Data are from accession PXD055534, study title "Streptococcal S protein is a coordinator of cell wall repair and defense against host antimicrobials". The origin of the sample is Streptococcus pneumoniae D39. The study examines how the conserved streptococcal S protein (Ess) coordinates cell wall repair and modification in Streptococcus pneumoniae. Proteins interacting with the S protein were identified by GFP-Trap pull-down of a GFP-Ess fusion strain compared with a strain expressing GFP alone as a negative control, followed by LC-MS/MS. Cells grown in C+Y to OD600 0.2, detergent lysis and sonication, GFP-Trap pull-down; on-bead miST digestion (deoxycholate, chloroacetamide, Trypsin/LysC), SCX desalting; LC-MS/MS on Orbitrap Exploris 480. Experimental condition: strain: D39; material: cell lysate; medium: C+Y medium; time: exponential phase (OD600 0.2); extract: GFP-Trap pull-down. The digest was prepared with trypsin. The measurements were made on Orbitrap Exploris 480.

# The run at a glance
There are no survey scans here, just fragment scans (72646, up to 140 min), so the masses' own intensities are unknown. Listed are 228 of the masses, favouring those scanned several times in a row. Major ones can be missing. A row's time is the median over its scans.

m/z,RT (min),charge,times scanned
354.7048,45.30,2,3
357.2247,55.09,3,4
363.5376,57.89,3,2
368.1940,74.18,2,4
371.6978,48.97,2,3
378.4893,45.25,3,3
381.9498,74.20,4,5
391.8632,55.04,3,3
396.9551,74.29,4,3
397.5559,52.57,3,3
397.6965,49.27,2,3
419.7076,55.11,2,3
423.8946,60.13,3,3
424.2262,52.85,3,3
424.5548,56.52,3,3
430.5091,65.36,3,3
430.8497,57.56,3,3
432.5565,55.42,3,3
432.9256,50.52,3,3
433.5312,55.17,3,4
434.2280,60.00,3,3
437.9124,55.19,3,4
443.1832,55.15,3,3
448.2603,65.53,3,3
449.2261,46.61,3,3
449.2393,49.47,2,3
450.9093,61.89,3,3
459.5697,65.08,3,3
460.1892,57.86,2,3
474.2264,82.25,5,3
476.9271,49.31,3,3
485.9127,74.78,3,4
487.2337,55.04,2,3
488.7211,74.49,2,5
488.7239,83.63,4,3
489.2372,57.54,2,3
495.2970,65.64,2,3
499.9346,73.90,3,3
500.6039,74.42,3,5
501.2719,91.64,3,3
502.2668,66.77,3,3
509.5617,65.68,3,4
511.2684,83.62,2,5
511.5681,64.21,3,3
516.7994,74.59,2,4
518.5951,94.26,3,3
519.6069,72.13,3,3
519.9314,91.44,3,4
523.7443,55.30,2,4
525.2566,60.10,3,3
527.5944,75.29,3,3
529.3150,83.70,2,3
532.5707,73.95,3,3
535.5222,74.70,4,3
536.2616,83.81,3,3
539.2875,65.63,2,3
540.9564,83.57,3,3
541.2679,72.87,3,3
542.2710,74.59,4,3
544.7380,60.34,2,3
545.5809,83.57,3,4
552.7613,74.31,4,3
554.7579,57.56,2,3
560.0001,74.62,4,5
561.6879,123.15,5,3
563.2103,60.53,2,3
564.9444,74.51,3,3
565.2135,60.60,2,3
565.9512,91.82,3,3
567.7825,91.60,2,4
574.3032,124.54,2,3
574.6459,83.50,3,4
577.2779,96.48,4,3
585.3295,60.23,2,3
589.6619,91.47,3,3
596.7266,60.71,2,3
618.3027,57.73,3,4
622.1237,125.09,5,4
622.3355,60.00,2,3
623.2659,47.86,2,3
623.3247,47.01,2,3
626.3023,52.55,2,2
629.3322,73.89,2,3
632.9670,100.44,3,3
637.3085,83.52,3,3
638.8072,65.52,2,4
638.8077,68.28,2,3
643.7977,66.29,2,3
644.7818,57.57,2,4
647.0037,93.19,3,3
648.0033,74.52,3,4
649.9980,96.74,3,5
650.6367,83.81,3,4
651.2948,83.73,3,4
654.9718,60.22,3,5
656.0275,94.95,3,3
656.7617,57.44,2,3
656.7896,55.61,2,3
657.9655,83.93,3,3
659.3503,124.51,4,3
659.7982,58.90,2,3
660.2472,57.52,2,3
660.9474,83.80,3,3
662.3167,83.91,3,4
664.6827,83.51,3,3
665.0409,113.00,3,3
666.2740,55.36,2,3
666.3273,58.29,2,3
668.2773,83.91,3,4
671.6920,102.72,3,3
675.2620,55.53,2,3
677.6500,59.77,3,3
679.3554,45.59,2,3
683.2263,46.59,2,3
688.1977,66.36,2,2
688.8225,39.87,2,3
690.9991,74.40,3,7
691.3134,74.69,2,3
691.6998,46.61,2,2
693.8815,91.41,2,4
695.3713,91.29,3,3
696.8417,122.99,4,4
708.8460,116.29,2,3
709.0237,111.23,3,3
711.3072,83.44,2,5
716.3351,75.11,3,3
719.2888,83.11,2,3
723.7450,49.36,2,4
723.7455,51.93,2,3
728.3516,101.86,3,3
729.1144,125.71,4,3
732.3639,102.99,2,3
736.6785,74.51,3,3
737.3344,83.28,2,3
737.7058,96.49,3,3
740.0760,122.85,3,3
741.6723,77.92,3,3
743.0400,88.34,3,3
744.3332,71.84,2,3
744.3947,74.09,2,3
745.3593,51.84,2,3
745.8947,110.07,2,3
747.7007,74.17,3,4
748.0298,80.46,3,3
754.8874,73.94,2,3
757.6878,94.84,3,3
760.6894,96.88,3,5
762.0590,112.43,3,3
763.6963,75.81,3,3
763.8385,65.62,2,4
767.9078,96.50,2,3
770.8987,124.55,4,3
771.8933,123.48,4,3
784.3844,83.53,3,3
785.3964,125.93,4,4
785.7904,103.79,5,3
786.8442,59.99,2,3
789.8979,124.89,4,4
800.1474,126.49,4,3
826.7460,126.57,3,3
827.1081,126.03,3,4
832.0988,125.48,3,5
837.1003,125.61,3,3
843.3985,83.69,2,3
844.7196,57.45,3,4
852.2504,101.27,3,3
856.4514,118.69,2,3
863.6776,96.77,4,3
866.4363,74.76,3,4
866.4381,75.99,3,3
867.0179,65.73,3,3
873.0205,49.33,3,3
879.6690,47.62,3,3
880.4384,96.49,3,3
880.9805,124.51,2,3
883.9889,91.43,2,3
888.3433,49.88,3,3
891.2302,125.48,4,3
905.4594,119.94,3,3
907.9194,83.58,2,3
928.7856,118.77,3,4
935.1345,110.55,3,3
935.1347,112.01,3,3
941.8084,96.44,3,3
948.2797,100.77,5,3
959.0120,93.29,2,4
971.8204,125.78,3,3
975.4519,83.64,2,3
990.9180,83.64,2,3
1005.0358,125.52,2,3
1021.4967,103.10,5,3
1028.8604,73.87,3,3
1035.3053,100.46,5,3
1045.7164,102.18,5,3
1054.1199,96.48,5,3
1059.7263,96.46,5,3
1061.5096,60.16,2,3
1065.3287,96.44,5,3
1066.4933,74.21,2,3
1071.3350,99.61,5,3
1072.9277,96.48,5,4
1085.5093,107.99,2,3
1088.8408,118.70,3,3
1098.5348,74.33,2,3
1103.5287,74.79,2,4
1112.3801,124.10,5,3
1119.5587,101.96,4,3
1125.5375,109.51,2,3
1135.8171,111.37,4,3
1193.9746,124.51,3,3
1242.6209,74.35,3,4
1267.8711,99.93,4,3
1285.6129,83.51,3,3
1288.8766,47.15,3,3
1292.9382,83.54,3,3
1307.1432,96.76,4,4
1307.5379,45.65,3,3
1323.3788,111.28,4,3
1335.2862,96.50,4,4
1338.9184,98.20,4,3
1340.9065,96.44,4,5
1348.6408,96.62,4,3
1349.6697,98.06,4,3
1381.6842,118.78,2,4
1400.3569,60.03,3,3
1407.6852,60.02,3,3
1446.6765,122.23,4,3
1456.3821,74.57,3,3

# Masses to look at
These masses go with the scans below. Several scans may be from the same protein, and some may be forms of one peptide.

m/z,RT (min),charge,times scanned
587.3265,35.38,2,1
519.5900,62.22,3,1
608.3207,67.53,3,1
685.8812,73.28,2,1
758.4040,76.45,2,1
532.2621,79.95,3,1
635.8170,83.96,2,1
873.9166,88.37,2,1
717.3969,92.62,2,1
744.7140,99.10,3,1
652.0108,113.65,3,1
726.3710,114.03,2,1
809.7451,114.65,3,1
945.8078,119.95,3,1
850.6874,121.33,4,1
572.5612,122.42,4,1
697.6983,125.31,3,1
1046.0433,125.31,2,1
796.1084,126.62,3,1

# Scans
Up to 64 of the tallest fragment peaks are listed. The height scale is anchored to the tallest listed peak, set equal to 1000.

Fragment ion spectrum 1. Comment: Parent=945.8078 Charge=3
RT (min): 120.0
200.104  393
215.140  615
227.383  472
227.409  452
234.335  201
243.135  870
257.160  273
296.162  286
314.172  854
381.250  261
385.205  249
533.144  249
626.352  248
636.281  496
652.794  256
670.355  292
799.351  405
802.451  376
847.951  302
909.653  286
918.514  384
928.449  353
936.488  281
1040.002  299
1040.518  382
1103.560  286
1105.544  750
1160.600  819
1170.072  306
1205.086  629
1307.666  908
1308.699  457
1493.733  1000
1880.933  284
Call: ELAIAQMQAGETVWFGSDVGQLSNRK, fairly confident, 90%
From: Aminopeptidase (pepC, A0A0H2ZR44)
Peak labels:
200.10 → internal AQ
215.14 → a_2
243.14 → b_2
296.16 → b_3-H2O
314.17 → b_3
626.35 → b_6
802.45 → y_7
1040.00 → y_19++
1103.56 → y_10
1105.54 → y_20++
1160.60 → y_11
1205.09 → y_22++
1307.67 → y_12
1493.73 → y_13

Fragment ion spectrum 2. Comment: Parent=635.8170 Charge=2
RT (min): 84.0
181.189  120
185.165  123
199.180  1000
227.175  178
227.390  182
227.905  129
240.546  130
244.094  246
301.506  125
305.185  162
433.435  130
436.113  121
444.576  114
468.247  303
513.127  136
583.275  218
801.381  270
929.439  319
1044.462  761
Call: IIDGAFADYTGK, confident, 99%
From: Transcription termination/antitermination protein NusG (nusG, A0A0H2ZN77)
Peak labels:
199.18 → a_2
227.18 → b_2
244.09 → internal DGA
305.19 → y_3
468.25 → y_4
583.28 → y_5
801.38 → y_7
929.44 → y_9
1044.46 → y_10

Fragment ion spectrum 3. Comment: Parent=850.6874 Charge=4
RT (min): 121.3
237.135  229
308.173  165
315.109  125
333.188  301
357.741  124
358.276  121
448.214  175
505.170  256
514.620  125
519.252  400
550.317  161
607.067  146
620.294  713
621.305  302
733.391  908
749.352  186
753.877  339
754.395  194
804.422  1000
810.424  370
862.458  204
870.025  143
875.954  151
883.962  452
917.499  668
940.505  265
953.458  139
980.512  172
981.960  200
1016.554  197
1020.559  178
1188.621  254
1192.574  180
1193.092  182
Call: VHAGLAVDTGVEKDNIFIMSNGDVLALTADSAR, confident, 99%
From: Ribonuclease J (rnj, A0A0H2ZMS9)
Peak labels:
237.14 → b_2
308.17 → b_3
333.19 → y_3
448.21 → y_4
519.25 → y_5
620.29 → y_6
733.39 → y_7
753.88 → b_15++
804.42 → y_8
810.42 → b_16++
883.96 → b_17++
917.50 → y_9
940.51 → b_18++
1016.55 → y_10
1020.56 → b_11
1188.62 → y_12
1192.57 → b_23++

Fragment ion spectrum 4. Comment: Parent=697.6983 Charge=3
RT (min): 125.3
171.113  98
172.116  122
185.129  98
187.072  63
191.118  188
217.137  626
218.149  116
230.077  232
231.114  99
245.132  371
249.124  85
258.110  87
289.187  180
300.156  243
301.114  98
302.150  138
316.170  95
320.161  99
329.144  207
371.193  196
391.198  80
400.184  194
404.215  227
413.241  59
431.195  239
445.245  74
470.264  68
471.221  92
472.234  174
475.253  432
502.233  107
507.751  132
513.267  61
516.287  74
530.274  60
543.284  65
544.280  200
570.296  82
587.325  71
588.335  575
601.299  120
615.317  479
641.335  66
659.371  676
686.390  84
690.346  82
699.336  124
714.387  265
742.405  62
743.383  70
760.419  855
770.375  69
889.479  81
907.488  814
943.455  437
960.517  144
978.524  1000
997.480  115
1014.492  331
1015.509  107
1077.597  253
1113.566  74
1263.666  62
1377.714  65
Call: MLADLAVNDAVAFTALADAAK, confident, 99%
From: Large ribosomal subunit protein bL20 (rplT, Q04KW7)
Peak labels:
171.11 → internal AV
185.13 → internal LA
187.07 → internal AD
217.14 → a_2
218.15 → y_2
230.08 → internal ND
231.11 → internal FT-H2O
245.13 → b_2
249.12 → internal FT
258.11 → internal ADA
289.19 → y_3
300.16 → internal LAD
301.11 → internal NDA
302.15 → internal AFT-H2O
316.17 → b_3
320.16 → internal AFT
329.14 → internal VND
371.19 → internal ADLA
391.20 → internal AFTA
400.18 → internal AVND
404.22 → y_4
413.24 → internal LADL
431.20 → b_4
445.25 → y_9-H2O++
475.25 → y_5
516.29 → a_5
544.28 → b_5
587.33 → a_6
588.34 → y_6
615.32 → b_6
659.37 → y_7
686.39 → a_7
714.39 → b_7
742.41 → y_8-H2O
760.42 → y_8
889.48 → y_9-H2O
907.49 → y_9
943.46 → b_9
960.52 → y_10-H2O
978.52 → y_10
1014.49 → b_10
1077.60 → y_11
1113.57 → b_11
1263.67 → y_13

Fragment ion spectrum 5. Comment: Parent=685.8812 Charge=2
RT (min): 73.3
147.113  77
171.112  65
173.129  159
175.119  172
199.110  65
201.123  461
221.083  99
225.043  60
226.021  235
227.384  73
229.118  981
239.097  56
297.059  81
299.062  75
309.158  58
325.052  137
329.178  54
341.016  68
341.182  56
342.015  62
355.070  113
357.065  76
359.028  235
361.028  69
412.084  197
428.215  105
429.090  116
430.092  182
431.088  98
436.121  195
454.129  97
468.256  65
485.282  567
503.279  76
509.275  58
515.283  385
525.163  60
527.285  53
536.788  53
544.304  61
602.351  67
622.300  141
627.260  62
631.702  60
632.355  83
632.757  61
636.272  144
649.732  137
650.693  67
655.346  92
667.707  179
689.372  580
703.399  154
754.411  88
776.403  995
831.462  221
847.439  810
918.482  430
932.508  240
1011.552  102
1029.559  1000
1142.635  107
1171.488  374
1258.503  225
Call: VEIPTQTVQVEK, confident, 99%
From: Transcription termination/antitermination protein NusG (nusG, A0A0H2ZN77)
Peak labels:
147.11 → y_1
201.12 → a_2
229.12 → b_2
428.22 → internal PTQT
503.28 → y_4
515.28 → y_9++
527.29 → internal PTQTV
602.35 → y_5
655.35 → internal PTQTVQ
703.40 → y_6
831.46 → y_7
932.51 → y_8
1011.55 → y_9-H2O
1029.56 → y_9
1142.64 → y_10

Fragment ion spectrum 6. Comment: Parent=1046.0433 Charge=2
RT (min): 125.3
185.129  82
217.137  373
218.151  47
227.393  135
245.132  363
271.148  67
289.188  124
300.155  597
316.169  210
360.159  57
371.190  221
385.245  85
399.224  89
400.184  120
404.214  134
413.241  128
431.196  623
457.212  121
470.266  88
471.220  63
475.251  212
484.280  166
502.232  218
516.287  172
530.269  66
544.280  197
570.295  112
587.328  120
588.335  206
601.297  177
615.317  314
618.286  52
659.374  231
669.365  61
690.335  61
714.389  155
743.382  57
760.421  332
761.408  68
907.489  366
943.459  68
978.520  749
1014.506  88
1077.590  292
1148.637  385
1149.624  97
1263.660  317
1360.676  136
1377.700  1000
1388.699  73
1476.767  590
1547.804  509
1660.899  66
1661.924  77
Same neutral mass as scan 4, in a different charge state and at about the same time. Shared peaks include scan 4's y_5, y_6, y_7, y_8, y_9, y_10, y_11 and y_13.
Call: MLADLAVNDAVAFTALADAAK, confident, 99%
From: Large ribosomal subunit protein bL20 (rplT, Q04KW7)
Peak labels:
185.13 → internal LA
217.14 → a_2
218.15 → y_2
245.13 → b_2
289.19 → y_3
300.16 → internal LAD
316.17 → b_3
371.19 → internal ADLA
399.22 → internal DLAV
400.18 → internal AVND
404.21 → y_4
413.24 → internal LADL
431.20 → b_4
475.25 → y_5
516.29 → a_5
544.28 → b_5
588.34 → y_6
615.32 → b_6
659.37 → y_7
714.39 → b_7
760.42 → y_8
907.49 → y_9
943.46 → b_9
978.52 → y_10
1077.59 → y_11
1148.64 → y_12
1263.66 → y_13
1360.68 → y_14-NH3
1377.70 → y_14
1476.77 → y_15
1547.80 → y_16
1660.90 → y_17

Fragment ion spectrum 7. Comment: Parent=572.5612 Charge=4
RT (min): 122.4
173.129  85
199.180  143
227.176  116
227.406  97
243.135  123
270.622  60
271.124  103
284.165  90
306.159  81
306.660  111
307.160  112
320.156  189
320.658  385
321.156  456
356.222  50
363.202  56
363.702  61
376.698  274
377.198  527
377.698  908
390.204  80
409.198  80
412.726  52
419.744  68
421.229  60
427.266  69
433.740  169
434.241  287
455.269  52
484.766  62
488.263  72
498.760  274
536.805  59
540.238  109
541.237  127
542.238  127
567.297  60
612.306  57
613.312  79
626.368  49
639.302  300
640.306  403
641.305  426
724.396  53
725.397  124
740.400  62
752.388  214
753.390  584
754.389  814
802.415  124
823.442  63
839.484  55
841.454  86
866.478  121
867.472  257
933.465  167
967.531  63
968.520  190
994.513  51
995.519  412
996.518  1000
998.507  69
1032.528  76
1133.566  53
Call: KGQLAQNTIVTTVMSNLGFHK, fairly confident, 90%
From: Phosphoglucosamine mutase (glmM, Q04JI8)
Peak labels:
421.23 → b_8++
427.27 → b_4
488.26 → y_4
567.30 → y_10++
626.37 → b_6
740.40 → b_7
802.42 → y_7
823.44 → b_8-H2O
841.45 → b_8
933.47 → y_8
1032.53 → y_9
1133.57 → y_10

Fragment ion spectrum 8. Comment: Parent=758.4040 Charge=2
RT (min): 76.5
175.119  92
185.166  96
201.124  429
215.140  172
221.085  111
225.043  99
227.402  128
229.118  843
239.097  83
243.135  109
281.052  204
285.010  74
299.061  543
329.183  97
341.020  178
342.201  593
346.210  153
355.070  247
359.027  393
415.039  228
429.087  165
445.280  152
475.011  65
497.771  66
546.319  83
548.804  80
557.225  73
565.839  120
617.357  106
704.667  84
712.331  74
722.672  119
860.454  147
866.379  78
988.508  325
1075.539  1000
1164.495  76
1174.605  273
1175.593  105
Call: DLLVSGADQATVQAK, confident, 99%
From: Aminopeptidase (pepC, A0A0H2ZR44)
Peak labels:
201.12 → a_2
229.12 → b_2
329.18 → y_3-NH3
342.20 → b_3
346.21 → y_3
445.28 → y_4
546.32 → y_5
617.36 → y_6
860.45 → y_8
988.51 → y_10
1075.54 → y_11
1174.61 → y_12

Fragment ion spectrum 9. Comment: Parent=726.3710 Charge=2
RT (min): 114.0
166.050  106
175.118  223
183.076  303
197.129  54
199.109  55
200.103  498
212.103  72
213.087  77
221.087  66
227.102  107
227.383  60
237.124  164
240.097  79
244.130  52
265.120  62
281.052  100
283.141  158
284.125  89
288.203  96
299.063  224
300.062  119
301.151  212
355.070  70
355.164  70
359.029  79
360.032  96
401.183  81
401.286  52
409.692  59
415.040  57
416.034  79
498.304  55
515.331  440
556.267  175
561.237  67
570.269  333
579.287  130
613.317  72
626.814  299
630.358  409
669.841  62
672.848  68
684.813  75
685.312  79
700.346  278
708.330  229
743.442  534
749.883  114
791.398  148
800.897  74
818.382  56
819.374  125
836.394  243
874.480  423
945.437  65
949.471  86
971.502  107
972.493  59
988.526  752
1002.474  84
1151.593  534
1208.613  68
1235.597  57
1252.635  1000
Call: AQTYNMLDNILR, confident, 99%
From: Transcription termination/antitermination protein NusG (nusG, A0A0H2ZN77)
Peak labels:
175.12 → y_1
183.08 → b_2-NH3
200.10 → b_2
237.12 → internal TY-CO
265.12 → internal TY
283.14 → b_3-H2O
284.13 → b_3-NH3
288.20 → y_2
301.15 → b_3
401.29 → y_3
498.30 → y_4-NH3
515.33 → y_4
561.24 → b_5-NH3
626.81 → y_10++
630.36 → y_5
743.44 → y_6
874.48 → y_7
971.50 → y_8-NH3
988.53 → y_8
1151.59 → y_9
1235.60 → y_10-NH3
1252.64 → y_10

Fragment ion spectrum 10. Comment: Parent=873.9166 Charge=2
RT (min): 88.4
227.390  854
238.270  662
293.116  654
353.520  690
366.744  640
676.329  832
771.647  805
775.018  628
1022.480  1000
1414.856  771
Call: YEGYLVSTGTPLDGM[Oxidation]K, tentative, 60%; else another sequence or form, tentative, 40%
From: Phosphoglucosamine mutase (glmM, Q04JI8), if the peptide is right
Peak labels:
293.12 → b_2
676.33 → y_6
1022.48 → y_10

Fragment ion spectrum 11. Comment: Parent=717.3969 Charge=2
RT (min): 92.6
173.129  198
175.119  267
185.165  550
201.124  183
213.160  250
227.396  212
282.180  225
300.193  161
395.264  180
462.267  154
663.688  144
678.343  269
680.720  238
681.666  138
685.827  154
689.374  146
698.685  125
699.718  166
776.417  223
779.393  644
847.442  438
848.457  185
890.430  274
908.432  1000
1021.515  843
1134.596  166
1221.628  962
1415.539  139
Call: LVSLLETSESTVR, confident, 99%
From: Lactose phosphotransferase system repressor (lacR1, A0A0H2ZLV6)
Peak labels:
173.13 → internal SL-CO
175.12 → y_1
185.17 → a_2
201.12 → internal SL
213.16 → b_2
282.18 → b_3-H2O
300.19 → b_3
395.26 → b_4-H2O
462.27 → y_4
678.34 → y_6
779.39 → y_7
890.43 → y_8-H2O
908.43 → y_8
1021.52 → y_9
1134.60 → y_10
1221.63 → y_11

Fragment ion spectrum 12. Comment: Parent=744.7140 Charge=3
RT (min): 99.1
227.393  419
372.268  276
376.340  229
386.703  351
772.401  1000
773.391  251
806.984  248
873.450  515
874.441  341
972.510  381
Call: GGAVGDQYVTVNVVTPTGLNDR, tentative, 60%; else another sequence or form, tentative, 40%
From: Chaperone protein DnaJ (dnaJ, P95830), if the peptide is right
Peak labels:
386.70 → y_7++
772.40 → y_7
873.45 → y_8
972.51 → y_9

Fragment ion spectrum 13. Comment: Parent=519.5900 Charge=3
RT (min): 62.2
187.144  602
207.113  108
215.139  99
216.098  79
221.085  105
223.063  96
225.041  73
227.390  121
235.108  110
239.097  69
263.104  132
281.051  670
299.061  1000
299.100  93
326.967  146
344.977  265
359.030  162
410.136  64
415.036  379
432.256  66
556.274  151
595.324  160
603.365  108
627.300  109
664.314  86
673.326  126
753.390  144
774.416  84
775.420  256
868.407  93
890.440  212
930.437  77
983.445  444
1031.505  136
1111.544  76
Call: NTPNVTGFVGSHGNR, tentative, 60%; else another sequence or form, tentative, 40%
From: Transcription termination/antitermination protein NusG (nusG, A0A0H2ZN77), if the peptide is right
Peak labels:
216.10 → b_2
627.30 → b_6
930.44 → y_9
1031.51 → y_10

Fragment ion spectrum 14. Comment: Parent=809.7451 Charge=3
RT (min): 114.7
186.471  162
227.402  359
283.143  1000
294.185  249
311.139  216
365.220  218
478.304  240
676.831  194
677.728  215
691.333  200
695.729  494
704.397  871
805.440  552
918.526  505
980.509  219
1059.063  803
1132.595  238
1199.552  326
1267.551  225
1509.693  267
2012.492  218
Call: YFGTDGVRGEANLELTPELAFK, fairly confident, 90%
From: Phosphoglucosamine mutase (glmM, Q04JI8)
Peak labels:
283.14 → a_2
294.19 → y_2
311.14 → b_2
365.22 → y_3
478.30 → y_4
704.40 → y_6
805.44 → y_7
918.53 → y_8
1059.06 → y_20++
1132.60 → y_21++
1267.55 → b_12
1509.69 → b_14

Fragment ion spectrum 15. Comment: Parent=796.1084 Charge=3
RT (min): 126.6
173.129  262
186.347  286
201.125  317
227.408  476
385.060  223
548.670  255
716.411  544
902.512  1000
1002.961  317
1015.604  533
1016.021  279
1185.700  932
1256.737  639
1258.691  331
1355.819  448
Call: ISGEMLESALVAGLLSVGIHVYK, fairly confident, 90%
From: Phosphoglucosamine mutase (glmM, Q04JI8)
Peak labels:
173.13 → a_2
201.13 → b_2
716.41 → y_6
902.51 → y_8
1015.60 → y_9
1185.70 → y_11
1256.74 → y_12
1355.82 → y_13

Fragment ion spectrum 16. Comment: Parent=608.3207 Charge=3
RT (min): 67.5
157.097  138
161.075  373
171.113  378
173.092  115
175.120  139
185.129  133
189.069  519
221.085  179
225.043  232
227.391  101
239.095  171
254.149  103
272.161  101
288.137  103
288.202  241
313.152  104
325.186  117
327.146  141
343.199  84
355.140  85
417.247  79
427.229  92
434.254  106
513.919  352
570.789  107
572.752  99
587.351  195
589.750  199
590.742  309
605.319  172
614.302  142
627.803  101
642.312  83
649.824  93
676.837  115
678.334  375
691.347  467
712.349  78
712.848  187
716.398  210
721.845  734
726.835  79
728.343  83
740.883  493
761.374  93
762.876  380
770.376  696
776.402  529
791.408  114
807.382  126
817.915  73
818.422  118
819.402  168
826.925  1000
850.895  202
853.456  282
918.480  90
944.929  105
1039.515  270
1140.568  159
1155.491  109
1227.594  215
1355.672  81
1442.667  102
Call: AVTAVGDRYVVEEMRK, fairly confident, 90%
From: Phosphoglucosamine mutase (glmM, Q04JI8)
Peak labels:
171.11 → b_2
254.15 → b_3-H2O
272.16 → b_3
325.19 → b_4-H2O
343.20 → b_4
434.25 → y_3
605.32 → y_9++
691.35 → y_11++
740.88 → y_12++
776.40 → y_13++
791.41 → y_6
817.92 → y_14-H2O++
818.42 → y_14-H2O++ isotope
826.93 → y_14++

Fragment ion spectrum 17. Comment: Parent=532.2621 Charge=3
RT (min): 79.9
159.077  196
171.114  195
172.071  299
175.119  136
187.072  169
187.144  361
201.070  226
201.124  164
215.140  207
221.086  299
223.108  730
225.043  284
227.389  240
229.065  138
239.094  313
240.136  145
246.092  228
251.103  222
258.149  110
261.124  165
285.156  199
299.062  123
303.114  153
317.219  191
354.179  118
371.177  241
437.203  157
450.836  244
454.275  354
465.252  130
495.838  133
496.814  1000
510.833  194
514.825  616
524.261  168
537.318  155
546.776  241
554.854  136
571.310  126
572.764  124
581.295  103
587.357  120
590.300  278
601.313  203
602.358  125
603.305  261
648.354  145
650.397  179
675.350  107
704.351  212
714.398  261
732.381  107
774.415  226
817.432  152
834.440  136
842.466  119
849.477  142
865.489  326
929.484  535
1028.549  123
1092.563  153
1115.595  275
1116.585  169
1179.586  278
Call: MNGLSYSQLM[Oxidation]HGLK, confident, 99%
From: Large ribosomal subunit protein bL20 (rplT, Q04KW7)
Peak labels:
229.07 → b_2-NH3
246.09 → b_2
285.16 → internal NGL
303.11 → b_3
317.22 → y_3
454.28 → y_4
465.25 → y_8++
537.32 → y_5-CH4SO
546.78 → y_9++
581.30 → y_10-H2O++
590.30 → y_10++
601.31 → y_5
650.40 → y_6-CH4SO
675.35 → y_12++
714.40 → y_6
732.38 → y_13++
842.47 → y_7
865.49 → y_8-CH4SO
929.48 → y_8
1028.55 → y_9-CH4SO
1092.56 → y_9
1115.60 → y_10-CH4SO
1179.59 → y_10

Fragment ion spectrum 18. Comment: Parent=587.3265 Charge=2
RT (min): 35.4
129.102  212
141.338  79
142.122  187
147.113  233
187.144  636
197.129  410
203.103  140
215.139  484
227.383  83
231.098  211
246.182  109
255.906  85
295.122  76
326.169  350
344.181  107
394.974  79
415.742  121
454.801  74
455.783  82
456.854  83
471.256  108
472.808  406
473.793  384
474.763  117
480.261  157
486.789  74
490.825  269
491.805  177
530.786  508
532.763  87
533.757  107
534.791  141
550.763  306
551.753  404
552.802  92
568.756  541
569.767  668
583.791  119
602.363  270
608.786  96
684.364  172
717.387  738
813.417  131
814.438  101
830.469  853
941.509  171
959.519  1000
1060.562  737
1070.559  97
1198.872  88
Call: ITEIDNNKVK, confident, 99%
From: Transcription termination/antitermination protein NusG (nusG, A0A0H2ZN77)
Peak labels:
129.10 → y_1-H2O
147.11 → y_1
187.14 → a_2
197.13 → b_2-H2O
203.10 → internal TE-CO
215.14 → b_2
231.10 → internal TE
246.18 → y_2
326.17 → b_3-H2O
344.18 → b_3
415.74 → y_7++
471.26 → y_8-H2O++
480.26 → y_8++
530.79 → y_9++
602.36 → y_5
717.39 → y_6
830.47 → y_7
941.51 → y_8-H2O
959.52 → y_8
1060.56 → y_9

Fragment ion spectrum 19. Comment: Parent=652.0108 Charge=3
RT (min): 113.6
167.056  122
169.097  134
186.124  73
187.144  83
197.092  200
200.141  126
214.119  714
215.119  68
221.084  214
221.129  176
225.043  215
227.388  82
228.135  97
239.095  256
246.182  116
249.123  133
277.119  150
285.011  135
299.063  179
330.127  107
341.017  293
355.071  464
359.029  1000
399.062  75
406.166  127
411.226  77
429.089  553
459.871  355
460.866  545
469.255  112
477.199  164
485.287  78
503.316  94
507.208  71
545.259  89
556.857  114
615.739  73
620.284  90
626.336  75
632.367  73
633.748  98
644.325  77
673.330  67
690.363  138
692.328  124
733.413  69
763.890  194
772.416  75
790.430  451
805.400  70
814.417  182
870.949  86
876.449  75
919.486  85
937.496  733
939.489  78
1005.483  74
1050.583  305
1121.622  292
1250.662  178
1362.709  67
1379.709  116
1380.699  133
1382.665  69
Call: VNLTFEEAIFGTEKEVK, confident, 99%
From: Chaperone protein DnaJ (dnaJ, P95830)
Peak labels:
186.12 → a_2
197.09 → b_2-NH3
214.12 → b_2
246.18 → y_2
330.13 → internal EEA
411.23 → b_4-NH3
469.26 → y_8++
477.20 → internal FEEA
503.32 → y_4
507.21 → internal TFEE
632.37 → y_5
690.36 → y_12++
733.41 → y_6
763.89 → y_13++
772.42 → y_7-H2O
790.43 → y_7
805.40 → y_14-H2O++
814.42 → y_14++
870.95 → y_15++
919.49 → y_8-H2O
937.50 → y_8
1050.58 → y_9
1121.62 → y_10
1250.66 → y_11
1379.71 → y_12

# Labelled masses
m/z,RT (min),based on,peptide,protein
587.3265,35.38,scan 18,ITEIDNNKVK,nusG
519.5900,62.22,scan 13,NTPNVTGFVGSHGNR (uncertain),"nusG, if the peptide is right"
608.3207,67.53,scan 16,AVTAVGDRYVVEEMRK,glmM
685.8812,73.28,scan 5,VEIPTQTVQVEK,nusG
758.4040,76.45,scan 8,DLLVSGADQATVQAK,pepC
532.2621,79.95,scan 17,MNGLSYSQLM[Oxidation]HGLK,rplT
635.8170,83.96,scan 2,IIDGAFADYTGK,nusG
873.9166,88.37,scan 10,YEGYLVSTGTPLDGM[Oxidation]K (uncertain),"glmM, if the peptide is right"
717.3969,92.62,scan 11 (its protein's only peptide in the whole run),LVSLLETSESTVR,lacR1 (rests on one peptide)
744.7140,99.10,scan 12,GGAVGDQYVTVNVVTPTGLNDR (uncertain),"dnaJ, if the peptide is right"
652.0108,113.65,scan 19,VNLTFEEAIFGTEKEVK,dnaJ
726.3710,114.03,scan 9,AQTYNMLDNILR,nusG
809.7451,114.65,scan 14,YFGTDGVRGEANLELTPELAFK,glmM
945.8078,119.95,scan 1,ELAIAQMQAGETVWFGSDVGQLSNRK,pepC
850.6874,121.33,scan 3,VHAGLAVDTGVEKDNIFIMSNGDVLALTADSAR,rnj
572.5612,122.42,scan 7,KGQLAQNTIVTTVMSNLGFHK,glmM
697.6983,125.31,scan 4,MLADLAVNDAVAFTALADAAK,rplT
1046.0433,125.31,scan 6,MLADLAVNDAVAFTALADAAK,rplT
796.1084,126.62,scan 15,ISGEMLESALVAGLLSVGIHVYK,glmM

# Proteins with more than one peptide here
- Scans 1 and 8: 2 peptides of Aminopeptidase (pepC, A0A0H2ZR44). These scans cover residues 188-202 and 302-327 of its 444 residues.
- Scans 2, 5, 9 and 18: 4 peptides of Transcription termination/antitermination protein NusG (nusG, A0A0H2ZN77). These scans cover residues 29-52 and 135-156 of its 178 residues. Scan 13 may belong here too.
- Scans 4, 6 and 17: 2 peptides of Large ribosomal subunit protein bL20 (rplT, Q04KW7). These scans cover residues 71-84 and 94-114 of its 119 residues.
- Scans 7, 14, 15 and 16: 4 peptides of Phosphoglucosamine mutase (glmM, Q04JI8). These scans cover residues 4-25, 52-74, 272-292 and 302-317 of its 450 residues. Scan 10 may belong here too.